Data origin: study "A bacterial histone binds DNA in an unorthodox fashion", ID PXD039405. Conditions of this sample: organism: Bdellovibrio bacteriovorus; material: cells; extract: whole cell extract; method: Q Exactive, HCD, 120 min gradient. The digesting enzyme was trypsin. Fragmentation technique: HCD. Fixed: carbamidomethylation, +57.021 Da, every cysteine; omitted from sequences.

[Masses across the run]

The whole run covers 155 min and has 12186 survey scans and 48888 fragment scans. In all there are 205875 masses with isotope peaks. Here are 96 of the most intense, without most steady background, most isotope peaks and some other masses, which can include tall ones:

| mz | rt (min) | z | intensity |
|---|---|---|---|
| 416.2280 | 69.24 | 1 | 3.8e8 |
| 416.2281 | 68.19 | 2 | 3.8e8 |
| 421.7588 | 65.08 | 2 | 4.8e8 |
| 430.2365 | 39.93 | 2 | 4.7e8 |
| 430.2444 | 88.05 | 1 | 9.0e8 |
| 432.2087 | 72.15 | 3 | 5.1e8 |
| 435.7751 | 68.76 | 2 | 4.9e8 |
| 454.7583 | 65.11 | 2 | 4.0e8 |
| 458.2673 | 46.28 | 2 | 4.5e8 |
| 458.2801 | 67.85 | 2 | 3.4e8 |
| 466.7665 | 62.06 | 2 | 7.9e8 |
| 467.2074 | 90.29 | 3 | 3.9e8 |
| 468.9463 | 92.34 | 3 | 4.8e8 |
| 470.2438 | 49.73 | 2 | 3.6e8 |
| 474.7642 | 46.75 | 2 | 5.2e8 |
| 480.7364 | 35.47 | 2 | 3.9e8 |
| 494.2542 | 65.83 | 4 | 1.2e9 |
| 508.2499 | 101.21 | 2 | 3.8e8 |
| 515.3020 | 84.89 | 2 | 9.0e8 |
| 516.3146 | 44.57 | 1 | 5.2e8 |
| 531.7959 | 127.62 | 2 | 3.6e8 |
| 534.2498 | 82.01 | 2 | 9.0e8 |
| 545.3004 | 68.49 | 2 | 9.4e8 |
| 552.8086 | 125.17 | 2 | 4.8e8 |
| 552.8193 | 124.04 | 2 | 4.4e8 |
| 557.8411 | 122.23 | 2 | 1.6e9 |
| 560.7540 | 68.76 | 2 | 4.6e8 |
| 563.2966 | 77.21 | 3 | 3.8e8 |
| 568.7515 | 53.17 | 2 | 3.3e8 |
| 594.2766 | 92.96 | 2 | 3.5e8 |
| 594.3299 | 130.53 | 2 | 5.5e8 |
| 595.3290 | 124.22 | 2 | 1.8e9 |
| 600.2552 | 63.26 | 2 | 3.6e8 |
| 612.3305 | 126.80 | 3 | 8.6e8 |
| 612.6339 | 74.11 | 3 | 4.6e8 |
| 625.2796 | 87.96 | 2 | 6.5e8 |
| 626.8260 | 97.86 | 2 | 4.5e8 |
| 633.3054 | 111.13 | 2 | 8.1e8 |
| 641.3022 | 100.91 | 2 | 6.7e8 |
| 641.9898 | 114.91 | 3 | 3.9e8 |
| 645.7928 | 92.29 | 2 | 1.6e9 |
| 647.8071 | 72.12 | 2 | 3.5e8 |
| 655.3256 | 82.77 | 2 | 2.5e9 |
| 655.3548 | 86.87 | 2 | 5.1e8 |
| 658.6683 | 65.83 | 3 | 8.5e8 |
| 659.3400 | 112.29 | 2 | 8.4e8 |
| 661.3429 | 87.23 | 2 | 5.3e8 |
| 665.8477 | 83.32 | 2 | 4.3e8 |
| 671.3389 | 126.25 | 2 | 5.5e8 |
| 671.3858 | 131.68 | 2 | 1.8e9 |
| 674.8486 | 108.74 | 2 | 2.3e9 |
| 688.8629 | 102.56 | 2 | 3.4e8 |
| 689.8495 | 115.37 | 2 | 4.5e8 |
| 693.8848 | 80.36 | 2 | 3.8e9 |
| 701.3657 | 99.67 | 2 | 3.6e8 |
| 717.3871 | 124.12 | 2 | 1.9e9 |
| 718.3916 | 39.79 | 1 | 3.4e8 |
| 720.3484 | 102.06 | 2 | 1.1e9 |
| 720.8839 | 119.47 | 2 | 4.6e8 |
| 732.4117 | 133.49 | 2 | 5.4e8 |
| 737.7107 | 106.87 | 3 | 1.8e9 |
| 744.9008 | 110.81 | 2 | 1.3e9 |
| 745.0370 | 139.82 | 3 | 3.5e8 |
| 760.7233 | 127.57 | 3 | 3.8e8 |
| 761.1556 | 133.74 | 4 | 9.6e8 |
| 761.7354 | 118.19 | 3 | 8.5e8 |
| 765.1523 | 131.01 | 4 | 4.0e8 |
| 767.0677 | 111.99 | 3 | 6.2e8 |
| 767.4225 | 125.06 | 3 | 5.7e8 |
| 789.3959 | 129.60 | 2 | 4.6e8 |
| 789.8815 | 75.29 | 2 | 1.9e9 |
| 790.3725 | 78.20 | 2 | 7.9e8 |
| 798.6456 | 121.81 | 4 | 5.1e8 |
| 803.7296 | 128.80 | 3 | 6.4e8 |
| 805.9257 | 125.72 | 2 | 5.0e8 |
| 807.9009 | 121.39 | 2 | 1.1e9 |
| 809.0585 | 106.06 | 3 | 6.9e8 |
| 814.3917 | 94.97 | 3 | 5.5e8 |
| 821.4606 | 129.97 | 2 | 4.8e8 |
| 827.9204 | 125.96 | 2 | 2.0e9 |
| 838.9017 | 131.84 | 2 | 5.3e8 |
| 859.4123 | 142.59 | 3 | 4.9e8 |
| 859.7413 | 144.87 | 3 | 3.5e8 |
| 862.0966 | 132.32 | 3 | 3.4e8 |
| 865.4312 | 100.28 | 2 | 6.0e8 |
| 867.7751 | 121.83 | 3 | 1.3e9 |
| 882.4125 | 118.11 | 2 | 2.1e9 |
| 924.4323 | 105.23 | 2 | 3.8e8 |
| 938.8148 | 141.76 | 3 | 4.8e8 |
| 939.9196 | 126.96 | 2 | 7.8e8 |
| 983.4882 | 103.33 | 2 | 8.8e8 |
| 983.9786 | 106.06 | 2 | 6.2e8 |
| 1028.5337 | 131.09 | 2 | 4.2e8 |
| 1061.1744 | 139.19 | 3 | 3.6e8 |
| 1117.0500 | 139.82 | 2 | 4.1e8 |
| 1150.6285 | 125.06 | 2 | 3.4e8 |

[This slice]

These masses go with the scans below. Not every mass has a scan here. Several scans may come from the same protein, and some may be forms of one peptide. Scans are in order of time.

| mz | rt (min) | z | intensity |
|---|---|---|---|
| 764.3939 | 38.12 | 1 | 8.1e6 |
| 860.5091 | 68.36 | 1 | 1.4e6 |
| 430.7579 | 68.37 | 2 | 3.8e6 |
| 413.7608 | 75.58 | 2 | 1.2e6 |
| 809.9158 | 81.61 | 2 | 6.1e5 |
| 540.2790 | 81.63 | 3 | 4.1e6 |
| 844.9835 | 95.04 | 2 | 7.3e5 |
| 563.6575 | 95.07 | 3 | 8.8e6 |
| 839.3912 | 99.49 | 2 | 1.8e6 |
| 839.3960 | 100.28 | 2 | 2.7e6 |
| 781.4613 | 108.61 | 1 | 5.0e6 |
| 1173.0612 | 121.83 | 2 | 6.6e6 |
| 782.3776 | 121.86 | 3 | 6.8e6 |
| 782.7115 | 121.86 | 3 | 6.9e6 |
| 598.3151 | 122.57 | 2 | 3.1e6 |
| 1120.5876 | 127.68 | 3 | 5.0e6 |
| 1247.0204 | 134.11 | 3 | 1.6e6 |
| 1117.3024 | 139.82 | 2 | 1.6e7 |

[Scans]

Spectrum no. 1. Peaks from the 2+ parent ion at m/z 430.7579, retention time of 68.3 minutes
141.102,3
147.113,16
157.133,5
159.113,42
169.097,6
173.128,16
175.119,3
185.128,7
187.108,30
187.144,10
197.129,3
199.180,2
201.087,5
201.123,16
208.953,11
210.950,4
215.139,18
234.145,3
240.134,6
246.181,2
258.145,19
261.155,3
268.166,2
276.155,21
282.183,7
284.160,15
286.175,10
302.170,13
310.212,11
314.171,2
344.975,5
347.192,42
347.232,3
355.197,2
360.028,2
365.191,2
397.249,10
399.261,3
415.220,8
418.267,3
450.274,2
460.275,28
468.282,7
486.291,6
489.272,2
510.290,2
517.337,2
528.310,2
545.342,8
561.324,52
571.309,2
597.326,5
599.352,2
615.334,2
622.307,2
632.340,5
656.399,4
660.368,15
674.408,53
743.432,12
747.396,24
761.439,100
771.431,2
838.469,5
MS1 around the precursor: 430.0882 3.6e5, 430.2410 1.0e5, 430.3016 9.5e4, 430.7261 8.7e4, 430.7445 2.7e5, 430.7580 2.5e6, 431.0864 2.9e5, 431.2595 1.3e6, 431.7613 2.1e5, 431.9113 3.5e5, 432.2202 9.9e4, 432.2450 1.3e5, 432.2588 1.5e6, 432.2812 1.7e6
Suggested sequence: VSLTLAEK (0.99)
Protein: Uncharacterized protein (Bd1937, Q6MLR9)
Marked peaks:
  147.113 y1
  157.133 internal LA-CO
  159.113 a2
  169.097 b2-H2O
  173.128 internal SL-CO
  185.128 internal LA
  187.108 b2
  187.144 internal LT-CO
  197.129 internal LT-H2O
  201.087 internal AE
  201.123 internal SL
  215.139 internal LT
  258.145 y2-H2O
  268.166 internal TLA-H2O
  276.155 y2
  282.183 b3-H2O
  284.160 internal SLT-H2O
  286.175 internal TLA
  302.170 internal SLT
  314.171 internal LAE
  347.192 y3
  399.261 internal LTLA
  415.220 internal TLAE
  460.275 y4
  561.324 y5
  656.399 y6-H2O
  674.408 y6
  743.432 y7-H2O
  761.439 y7

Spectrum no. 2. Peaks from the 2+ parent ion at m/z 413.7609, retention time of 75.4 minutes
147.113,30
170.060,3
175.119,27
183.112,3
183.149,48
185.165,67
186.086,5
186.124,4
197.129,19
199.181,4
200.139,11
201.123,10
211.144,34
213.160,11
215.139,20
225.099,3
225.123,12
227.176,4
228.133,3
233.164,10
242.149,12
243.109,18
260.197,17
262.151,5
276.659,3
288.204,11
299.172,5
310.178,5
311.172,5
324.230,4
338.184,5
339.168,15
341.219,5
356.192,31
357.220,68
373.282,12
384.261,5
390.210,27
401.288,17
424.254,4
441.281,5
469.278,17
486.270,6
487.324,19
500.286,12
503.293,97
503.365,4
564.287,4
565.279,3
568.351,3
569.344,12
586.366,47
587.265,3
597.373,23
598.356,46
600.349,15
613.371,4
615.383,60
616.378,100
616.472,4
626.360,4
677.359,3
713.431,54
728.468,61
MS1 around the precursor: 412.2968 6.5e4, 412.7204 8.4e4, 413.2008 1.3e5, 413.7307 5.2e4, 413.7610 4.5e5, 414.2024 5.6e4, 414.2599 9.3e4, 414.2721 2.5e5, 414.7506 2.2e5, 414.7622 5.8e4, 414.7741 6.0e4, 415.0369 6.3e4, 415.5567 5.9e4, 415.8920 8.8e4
Suggested sequence: LPLLQSR (0.99)
Protein: Uncharacterized protein (Bd1937, Q6MLR9)
Marked peaks:
  175.119 y1
  183.149 a2
  199.181 internal LL-CO
  211.144 b2
  227.176 internal LL
  242.149 internal LQ
  262.151 y2
  324.230 b3
  357.220 y6 2+
  390.210 y3
  486.270 y4-NH3
  503.293 y4
  616.378 y5
  713.431 y6

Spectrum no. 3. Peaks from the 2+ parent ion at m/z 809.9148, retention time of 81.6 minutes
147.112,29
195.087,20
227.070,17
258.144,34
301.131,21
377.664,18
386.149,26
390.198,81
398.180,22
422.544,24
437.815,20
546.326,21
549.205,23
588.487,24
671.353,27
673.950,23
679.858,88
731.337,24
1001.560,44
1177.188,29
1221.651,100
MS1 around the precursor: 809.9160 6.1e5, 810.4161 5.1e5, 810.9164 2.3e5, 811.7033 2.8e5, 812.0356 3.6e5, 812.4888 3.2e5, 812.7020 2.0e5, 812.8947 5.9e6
Suggested sequence: PYHGYISLNAINEK (0.90)
Protein: Uncharacterized protein (Bd1937, Q6MLR9)
Marked peaks:
  147.112 y1
  195.087 internal HG
  258.144 y2-H2O
  301.131 internal YH
  390.198 y3
  398.180 b3
  679.858 y12 2+
  1001.560 y9
  1221.651 y11

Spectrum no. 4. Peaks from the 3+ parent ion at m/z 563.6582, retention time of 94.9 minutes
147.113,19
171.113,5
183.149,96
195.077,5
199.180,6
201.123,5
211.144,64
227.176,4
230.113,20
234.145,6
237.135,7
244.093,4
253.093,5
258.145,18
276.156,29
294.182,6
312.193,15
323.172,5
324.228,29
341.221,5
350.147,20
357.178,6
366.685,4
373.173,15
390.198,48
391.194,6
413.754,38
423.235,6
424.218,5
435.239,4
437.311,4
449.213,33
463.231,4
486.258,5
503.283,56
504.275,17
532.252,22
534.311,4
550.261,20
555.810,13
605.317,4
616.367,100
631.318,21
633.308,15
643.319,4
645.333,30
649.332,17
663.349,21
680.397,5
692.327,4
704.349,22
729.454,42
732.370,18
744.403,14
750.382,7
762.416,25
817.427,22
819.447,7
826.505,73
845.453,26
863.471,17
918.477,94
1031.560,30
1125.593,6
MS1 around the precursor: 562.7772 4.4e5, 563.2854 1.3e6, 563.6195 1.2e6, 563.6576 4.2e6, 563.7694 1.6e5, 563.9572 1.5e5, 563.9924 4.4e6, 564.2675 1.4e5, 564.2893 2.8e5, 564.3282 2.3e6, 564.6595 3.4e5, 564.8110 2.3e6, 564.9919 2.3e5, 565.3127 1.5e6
Suggested sequence: IPDHVTVTPIIINEK (0.99)
Protein: Uncharacterized protein (Bd1937, Q6MLR9)
Marked peaks:
  147.113 y1
  183.149 a2
  199.180 internal II-CO
  201.123 internal VT
  211.144 b2
  227.176 internal II
  237.135 internal HV
  244.093 internal NE
  253.093 internal DH
  258.145 y2-H2O
  276.156 y2
  294.182 internal TPI-H2O
  312.193 internal TPI
  323.172 b6-H2O 2+
  324.228 internal PII
  341.221 internal IIN
  350.147 internal PDH
  357.178 internal INE
  373.173 y3-NH3
  390.198 y3
  413.754 y7 2+
  423.235 b8-H2O 2+
  435.239 a4
  437.311 internal PIII
  449.213 internal PDHV
  463.231 b4
  486.258 y4-NH3
  503.283 y4
  550.261 internal PDHVT
  616.367 y5
  645.333 b6-H2O
  649.332 internal PDHVTV
  663.349 b6
  680.397 internal PIIINE
  729.454 y6
  744.403 b7-H2O
  762.416 b7
  826.505 y7
  845.453 b8-H2O
  863.471 b8

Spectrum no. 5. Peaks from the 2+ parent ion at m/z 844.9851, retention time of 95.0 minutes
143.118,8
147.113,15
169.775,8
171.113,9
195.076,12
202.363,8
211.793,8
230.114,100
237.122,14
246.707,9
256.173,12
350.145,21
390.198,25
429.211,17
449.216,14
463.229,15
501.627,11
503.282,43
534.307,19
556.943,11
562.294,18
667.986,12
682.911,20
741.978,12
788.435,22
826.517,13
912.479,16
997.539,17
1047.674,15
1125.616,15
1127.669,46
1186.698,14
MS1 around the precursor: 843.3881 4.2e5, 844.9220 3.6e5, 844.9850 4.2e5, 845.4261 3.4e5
Same neutral mass as scan 4, at another charge and at about the same time. The peaks in common include that scan's b4, y1, y3, y4 and y7.
Suggested sequence: IPDHVTVTPIIINEK (0.60); else IPDHVTISPIIINEK (0.40)
Different peptides fit this precursor.
Protein: Uncharacterized protein (Bd1937, Q6MLR9), if the peptide is right
Marked peaks (first sequence):
  147.113 y1
  350.145 internal PDH
  390.198 y3
  449.216 internal PDHV
  463.229 b4
  503.282 y4
  534.307 a5
  562.294 b5
  788.435 y14 2+
  826.517 y7
  1127.669 y10
  1186.698 b11

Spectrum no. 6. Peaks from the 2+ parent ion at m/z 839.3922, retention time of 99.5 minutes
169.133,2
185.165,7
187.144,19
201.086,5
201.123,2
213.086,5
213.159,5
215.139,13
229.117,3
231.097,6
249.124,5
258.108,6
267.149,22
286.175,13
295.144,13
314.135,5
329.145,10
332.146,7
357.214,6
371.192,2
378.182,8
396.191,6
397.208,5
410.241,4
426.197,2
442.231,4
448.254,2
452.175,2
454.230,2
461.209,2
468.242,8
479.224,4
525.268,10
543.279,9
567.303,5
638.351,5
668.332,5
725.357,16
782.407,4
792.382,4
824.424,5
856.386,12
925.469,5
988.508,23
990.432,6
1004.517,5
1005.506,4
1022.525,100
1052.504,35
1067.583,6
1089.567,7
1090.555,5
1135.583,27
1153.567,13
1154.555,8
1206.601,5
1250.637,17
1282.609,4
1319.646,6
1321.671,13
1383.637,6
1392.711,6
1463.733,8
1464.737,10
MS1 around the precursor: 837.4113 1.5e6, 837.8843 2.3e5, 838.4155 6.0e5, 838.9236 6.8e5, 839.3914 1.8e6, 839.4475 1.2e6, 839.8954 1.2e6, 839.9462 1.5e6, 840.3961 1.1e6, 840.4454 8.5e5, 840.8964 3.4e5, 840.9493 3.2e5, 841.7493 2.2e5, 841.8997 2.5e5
Suggested sequence: FFTETPVSQEM[+15.9949]FAK (0.90)
Protein: Uncharacterized protein (Bd1937, Q6MLR9)
Marked peaks:
  201.123 y2-NH3
  267.149 a2
  295.144 b2
  314.135 internal TET-H2O
  332.146 internal TET
  378.182 b3-H2O
  396.191 b3
  448.254 y4-CH4SO
  792.382 y7-CH4SO
  856.386 y7
  988.508 y9-CH4SO
  1052.504 y9
  1153.567 y10
  1282.609 y11
  1319.646 y12-CH4SO
  1383.637 y12

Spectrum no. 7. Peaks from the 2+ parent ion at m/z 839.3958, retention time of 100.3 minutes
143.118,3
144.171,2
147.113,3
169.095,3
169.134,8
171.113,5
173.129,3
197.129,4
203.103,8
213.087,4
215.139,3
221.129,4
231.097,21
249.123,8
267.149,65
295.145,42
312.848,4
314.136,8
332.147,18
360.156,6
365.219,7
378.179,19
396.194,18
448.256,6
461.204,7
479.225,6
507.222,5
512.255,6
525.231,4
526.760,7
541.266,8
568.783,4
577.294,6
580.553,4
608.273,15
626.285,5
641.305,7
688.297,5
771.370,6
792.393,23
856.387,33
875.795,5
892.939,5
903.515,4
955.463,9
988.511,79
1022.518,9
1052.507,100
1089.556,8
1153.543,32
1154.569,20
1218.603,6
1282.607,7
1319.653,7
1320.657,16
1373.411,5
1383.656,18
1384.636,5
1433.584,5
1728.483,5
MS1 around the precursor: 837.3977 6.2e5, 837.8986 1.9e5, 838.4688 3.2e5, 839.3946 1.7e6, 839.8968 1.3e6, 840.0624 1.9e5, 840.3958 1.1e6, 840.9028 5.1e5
Same precursor as scan 6. The peaks in common include that scan's b2, b3, y7, y9, y10, y11 and y12.
Suggested sequence: FFTETPVSQEM[+15.9949]FAK (0.99)
Protein: Uncharacterized protein (Bd1937, Q6MLR9)
Marked peaks:
  147.113 y1
  169.134 internal PV-CO
  197.129 internal PV
  203.103 internal TE-CO
  213.087 internal TE-H2O
  221.129 internal FT-CO
  231.097 internal TE
  249.123 internal FT
  267.149 a2
  295.145 b2
  314.136 internal TET-H2O
  332.147 internal TET
  365.219 y3
  378.179 b3-H2O
  396.194 b3
  448.256 y4-CH4SO
  507.222 b4-H2O
  512.255 y4
  525.231 b4
  526.760 y9 2+
  541.266 internal PVSQE
  608.273 b5-H2O
  626.285 b5
  641.305 y5
  688.297 internal PVSQEM[+15.9949]
  792.393 y7-CH4SO
  856.387 y7
  955.463 y8
  988.511 y9-CH4SO
  1052.507 y9
  1089.556 y10-CH4SO
  1153.543 y10
  1218.603 y11-CH4SO
  1282.607 y11
  1319.653 y12-CH4SO
  1383.656 y12

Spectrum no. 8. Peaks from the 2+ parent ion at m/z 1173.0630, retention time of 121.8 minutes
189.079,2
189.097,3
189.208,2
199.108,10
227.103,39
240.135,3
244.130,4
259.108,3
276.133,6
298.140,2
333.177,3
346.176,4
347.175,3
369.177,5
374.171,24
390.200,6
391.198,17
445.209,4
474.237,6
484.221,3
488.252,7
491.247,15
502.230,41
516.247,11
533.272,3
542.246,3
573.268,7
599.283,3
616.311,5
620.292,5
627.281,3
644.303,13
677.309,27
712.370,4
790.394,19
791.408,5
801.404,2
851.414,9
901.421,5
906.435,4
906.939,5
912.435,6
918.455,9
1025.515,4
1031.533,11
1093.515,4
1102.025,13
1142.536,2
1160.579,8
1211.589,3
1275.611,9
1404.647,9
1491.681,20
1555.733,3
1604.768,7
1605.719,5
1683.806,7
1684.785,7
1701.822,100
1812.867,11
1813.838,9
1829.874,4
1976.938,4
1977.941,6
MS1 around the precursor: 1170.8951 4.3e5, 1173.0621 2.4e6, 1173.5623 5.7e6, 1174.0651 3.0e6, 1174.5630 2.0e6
Suggested sequence: AAPEFQPLSEDELQLGETGGEK (0.99)
Protein: Uncharacterized protein (Bd1937, Q6MLR9)
Marked peaks:
  199.108 internal PE-CO
  227.103 internal PE
  240.135 b3
  276.133 internal FQ
  298.140 internal APE
  333.177 y3
  369.177 b4
  374.171 internal PEF
  390.200 y4
  445.209 internal APEF
  488.252 a5
  491.247 y5
  502.230 internal PEFQ
  516.247 b5
  542.246 internal PLSED
  599.283 internal PEFQP
  616.311 a6
  620.292 y6
  627.281 b6-NH3
  644.303 b6
  677.309 y7
  712.370 internal PEFQPL
  790.394 y8
  851.414 y16 2+
  901.421 y9-NH3
  906.435 y17-H2O 2+
  906.939 y17-NH3 2+
  918.455 y9
  1031.533 y10
  1093.515 y20-NH3 2+
  1102.025 y20 2+
  1160.579 y11
  1275.611 y12
  1404.647 y13
  1491.681 y14
  1555.733 b14
  1604.768 y15
  1683.806 y16-H2O
  1684.785 y16-NH3
  1701.822 y16
  1812.867 y17-NH3
  1829.874 y17
  1976.938 y18
  1977.941 y18 isotope

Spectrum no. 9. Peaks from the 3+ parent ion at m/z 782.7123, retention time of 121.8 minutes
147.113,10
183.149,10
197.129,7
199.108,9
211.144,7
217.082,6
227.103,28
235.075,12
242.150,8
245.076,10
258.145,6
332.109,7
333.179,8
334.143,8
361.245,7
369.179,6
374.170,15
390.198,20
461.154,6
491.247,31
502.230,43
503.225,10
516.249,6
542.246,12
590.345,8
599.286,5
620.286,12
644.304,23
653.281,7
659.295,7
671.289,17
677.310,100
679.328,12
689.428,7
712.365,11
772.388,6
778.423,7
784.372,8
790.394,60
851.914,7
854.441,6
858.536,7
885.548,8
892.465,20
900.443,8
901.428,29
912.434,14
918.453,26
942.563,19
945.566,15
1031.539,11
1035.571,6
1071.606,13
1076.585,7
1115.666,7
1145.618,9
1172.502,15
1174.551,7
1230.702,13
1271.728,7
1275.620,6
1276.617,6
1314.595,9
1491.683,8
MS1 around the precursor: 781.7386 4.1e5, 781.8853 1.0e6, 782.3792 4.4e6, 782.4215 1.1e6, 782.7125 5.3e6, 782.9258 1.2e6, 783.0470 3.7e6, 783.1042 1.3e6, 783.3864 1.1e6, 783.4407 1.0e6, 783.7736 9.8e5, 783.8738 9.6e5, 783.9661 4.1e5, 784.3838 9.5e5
Suggested sequence: AAPEFQPLSEDELQLGETGGEK picked at isotope +1 (0.99)
Protein: Uncharacterized protein (Bd1937, Q6MLR9)
Marked peaks:
  147.113 y1
  183.149 internal PL-CO
  199.108 internal PE-CO
  211.144 internal PL
  217.082 internal SE
  227.103 internal PE
  242.150 internal LQ
  245.076 internal ED
  258.145 y2-H2O
  332.109 internal SED
  333.179 y3
  369.179 b4
  374.170 internal PEF
  390.198 y4
  461.154 internal SEDE
  491.247 y5
  502.230 internal PEFQ
  516.249 b5
  542.246 internal PLSED
  599.286 internal PEFQP
  620.286 y6
  644.304 b6
  659.295 y7-H2O
  671.289 internal PLSEDE
  677.310 y7
  712.365 internal PEFQPL
  772.388 y8-H2O
  790.394 y8
  854.441 b8
  900.443 y9-H2O
  901.428 y9-NH3
  918.453 y9
  1031.539 y10
  1275.620 y12
  1276.617 y12 isotope
  1314.595 b12
  1491.683 y14

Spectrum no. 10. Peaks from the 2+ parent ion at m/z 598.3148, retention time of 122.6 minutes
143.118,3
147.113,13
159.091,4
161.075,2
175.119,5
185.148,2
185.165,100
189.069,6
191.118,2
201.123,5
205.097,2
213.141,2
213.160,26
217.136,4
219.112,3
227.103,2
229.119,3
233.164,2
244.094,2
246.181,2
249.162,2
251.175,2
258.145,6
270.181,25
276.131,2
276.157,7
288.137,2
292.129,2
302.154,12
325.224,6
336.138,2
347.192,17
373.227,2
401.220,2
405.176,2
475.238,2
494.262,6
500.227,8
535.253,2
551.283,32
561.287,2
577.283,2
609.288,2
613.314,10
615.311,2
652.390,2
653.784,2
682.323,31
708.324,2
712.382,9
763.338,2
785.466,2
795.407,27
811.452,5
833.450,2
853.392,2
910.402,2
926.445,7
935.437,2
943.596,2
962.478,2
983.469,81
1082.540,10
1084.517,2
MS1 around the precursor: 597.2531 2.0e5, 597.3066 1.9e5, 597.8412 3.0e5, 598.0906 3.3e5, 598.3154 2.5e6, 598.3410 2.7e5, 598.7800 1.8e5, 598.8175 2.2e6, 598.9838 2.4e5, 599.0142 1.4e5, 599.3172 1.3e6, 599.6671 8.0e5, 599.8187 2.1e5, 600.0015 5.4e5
Suggested sequence: LVGMLMGFAEK (0.99)
Protein: Uncharacterized protein (Bd1937, Q6MLR9)
Marked peaks:
  147.113 y1
  161.075 internal GM-CO
  185.165 a2
  189.069 internal GM
  191.118 internal FA-CO
  205.097 internal GF
  213.160 b2
  219.112 internal FA
  258.145 y2-H2O
  270.181 b3
  276.157 y2
  288.137 internal VGM
  302.154 internal GML
  336.138 internal MGF
  347.192 y3
  373.227 a4
  401.220 b4
  405.176 internal GFAE
  494.262 y4
  551.283 y5
  682.323 y6
  795.407 y7
  926.445 y8
  983.469 y9
  1082.540 y10
Likely interfering peptide: MRPDLVVLYQDKPIFVVEVK (4+, m/z 597.84): y2 246.181, b4 500.227, b5 613.314, b6 712.382, b7 811.452

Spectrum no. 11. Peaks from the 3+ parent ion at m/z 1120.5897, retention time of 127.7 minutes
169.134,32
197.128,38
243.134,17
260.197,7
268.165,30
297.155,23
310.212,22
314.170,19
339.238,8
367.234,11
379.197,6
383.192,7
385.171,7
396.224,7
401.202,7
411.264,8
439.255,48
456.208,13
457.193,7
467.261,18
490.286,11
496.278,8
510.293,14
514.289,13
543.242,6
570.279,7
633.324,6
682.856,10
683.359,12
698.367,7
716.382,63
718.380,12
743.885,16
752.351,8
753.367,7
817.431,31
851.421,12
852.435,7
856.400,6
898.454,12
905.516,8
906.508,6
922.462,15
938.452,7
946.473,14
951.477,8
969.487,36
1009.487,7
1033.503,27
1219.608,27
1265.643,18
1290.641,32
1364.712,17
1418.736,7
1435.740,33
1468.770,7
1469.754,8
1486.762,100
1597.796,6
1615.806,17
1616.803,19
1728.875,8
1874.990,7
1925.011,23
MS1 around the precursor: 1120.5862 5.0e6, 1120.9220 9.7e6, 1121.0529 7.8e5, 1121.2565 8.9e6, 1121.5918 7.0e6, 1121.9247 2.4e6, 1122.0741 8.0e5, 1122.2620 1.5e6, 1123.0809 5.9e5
Suggested sequence: LEALSPSAEAPAQVAPVLEPVAVSSETPETELK (0.95)
Protein: Uncharacterized protein (Bd1937, Q6MLR9)
Marked peaks:
  169.134 internal PV-CO
  197.128 internal PV
  243.134 b2
  260.197 y2
  268.165 internal VAP
  297.155 internal PAQ
  310.212 internal PVL
  314.170 b3
  367.234 internal VAPV
  385.171 internal PSAE
  396.224 internal PAQV
  401.202 internal EALS
  439.255 internal PVLE
  456.208 internal PSAEA
  457.193 internal ETPE
  467.261 internal PAQVA
  490.286 y4
  496.278 b5-H2O
  514.289 b5
  570.279 internal PETEL
  698.367 b7
  716.382 y6
  743.885 y14 2+
  817.431 y7
  898.454 b9
  946.473 y8
  951.477 b10-H2O
  969.487 b10
  1033.503 y9
  1219.608 y11
  1265.643 b13
  1290.641 y12
  1364.712 b14
  1435.740 b15
  1486.762 y14
  1597.796 y15-H2O
  1615.806 y15
  1616.803 y15 isotope
  1728.875 y16
  1925.011 y18

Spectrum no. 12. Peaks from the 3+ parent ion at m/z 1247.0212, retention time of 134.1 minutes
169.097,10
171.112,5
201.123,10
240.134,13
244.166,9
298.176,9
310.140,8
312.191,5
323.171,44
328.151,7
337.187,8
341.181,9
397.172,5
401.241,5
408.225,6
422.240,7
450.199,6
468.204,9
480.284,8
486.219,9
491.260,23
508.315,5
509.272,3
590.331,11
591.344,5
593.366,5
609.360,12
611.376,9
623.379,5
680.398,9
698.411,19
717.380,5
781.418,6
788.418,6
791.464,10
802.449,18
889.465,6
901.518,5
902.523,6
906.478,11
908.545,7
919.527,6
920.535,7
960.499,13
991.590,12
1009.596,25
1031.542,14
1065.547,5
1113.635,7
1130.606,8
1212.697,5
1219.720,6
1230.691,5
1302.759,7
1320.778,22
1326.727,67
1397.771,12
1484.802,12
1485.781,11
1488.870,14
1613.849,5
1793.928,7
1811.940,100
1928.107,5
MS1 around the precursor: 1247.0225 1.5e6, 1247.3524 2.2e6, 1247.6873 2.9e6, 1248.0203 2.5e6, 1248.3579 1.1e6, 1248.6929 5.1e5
Suggested sequence: TVISPLSPLTPLTPAPAATVPTESAPVVAATAVESSAPK (0.99)
Protein: Uncharacterized protein (Bd1937, Q6MLR9)
Marked peaks:
  169.097 internal PA
  171.112 internal VA
  201.123 b2
  240.134 internal APA
  244.166 y2
  298.176 y3-NH3
  310.140 internal PTE-H2O
  312.191 internal PLT
  328.151 internal PTE
  337.187 internal PAPA
  341.181 internal PAAT
  401.241 b4
  408.225 internal PAPAA
  480.284 b5-H2O
  486.219 internal PTESA
  508.315 internal PLSPL
  509.272 internal PAPAAT
  593.366 b6-H2O
  609.360 internal PLSPLT
  611.376 b6
  623.379 internal PLTPLT
  680.398 b7-H2O
  698.411 b7
  717.380 y7
  788.418 y8
  889.465 y9
  906.478 y19 2+
  908.545 b9
  960.499 y10
  991.590 b10-H2O
  1009.596 b10
  1031.542 y11
  1130.606 y12
  1219.720 b12
  1302.759 b13-H2O
  1320.778 b13
  1326.727 y14
  1397.771 y15
  1484.802 y16
  1488.870 b15
  1613.849 y17
  1793.928 y19-H2O
  1811.940 y19
  1928.107 b20

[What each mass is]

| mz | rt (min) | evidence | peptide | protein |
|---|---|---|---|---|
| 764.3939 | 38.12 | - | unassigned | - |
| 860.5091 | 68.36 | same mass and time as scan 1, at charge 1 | VSLTLAEK | Uncharacterized protein (Q6MLR9) |
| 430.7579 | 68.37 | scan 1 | VSLTLAEK | Uncharacterized protein (Q6MLR9) |
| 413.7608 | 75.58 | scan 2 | LPLLQSR | Uncharacterized protein (Q6MLR9) |
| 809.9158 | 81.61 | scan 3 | PYHGYISLNAINEK | Uncharacterized protein (Q6MLR9) |
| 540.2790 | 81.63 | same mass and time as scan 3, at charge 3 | PYHGYISLNAINEK | Uncharacterized protein (Q6MLR9) |
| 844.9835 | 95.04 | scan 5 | IPDHVTVTPIIINEK (uncertain) | Uncharacterized protein (Q6MLR9), if the peptide is right |
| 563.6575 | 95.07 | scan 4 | IPDHVTVTPIIINEK | Uncharacterized protein (Q6MLR9) |
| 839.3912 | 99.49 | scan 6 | FFTETPVSQEM[+15.9949]FAK | Uncharacterized protein (Q6MLR9) |
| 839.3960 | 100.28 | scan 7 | FFTETPVSQEM[+15.9949]FAK | Uncharacterized protein (Q6MLR9) |
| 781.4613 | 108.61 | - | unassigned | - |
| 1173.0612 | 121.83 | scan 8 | AAPEFQPLSEDELQLGETGGEK | Uncharacterized protein (Q6MLR9) |
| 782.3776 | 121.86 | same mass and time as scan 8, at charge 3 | AAPEFQPLSEDELQLGETGGEK | Uncharacterized protein (Q6MLR9) |
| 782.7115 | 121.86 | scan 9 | AAPEFQPLSEDELQLGETGGEK picked at isotope +1 | Uncharacterized protein (Q6MLR9) |
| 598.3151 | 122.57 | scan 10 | LVGMLMGFAEK | Uncharacterized protein (Q6MLR9) |
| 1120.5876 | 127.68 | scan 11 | LEALSPSAEAPAQVAPVLEPVAVSSETPETELK | Uncharacterized protein (Q6MLR9) |
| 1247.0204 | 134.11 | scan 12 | TVISPLSPLTPLTPAPAATVPTESAPVVAATAVESSAPK | Uncharacterized protein (Q6MLR9) |
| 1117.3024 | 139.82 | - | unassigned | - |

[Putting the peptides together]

- Scans 1, 2, 3, 4, 6, 7, 8, 9, 10, 11 and 12: 9 peptides of Uncharacterized protein (Bd1937, Q6MLR9). These scans cover residues 114-134, 238-259, 272-343, 470-483, 493-518 and 524-531 of its 543 residues. Scan 5 may belong here too.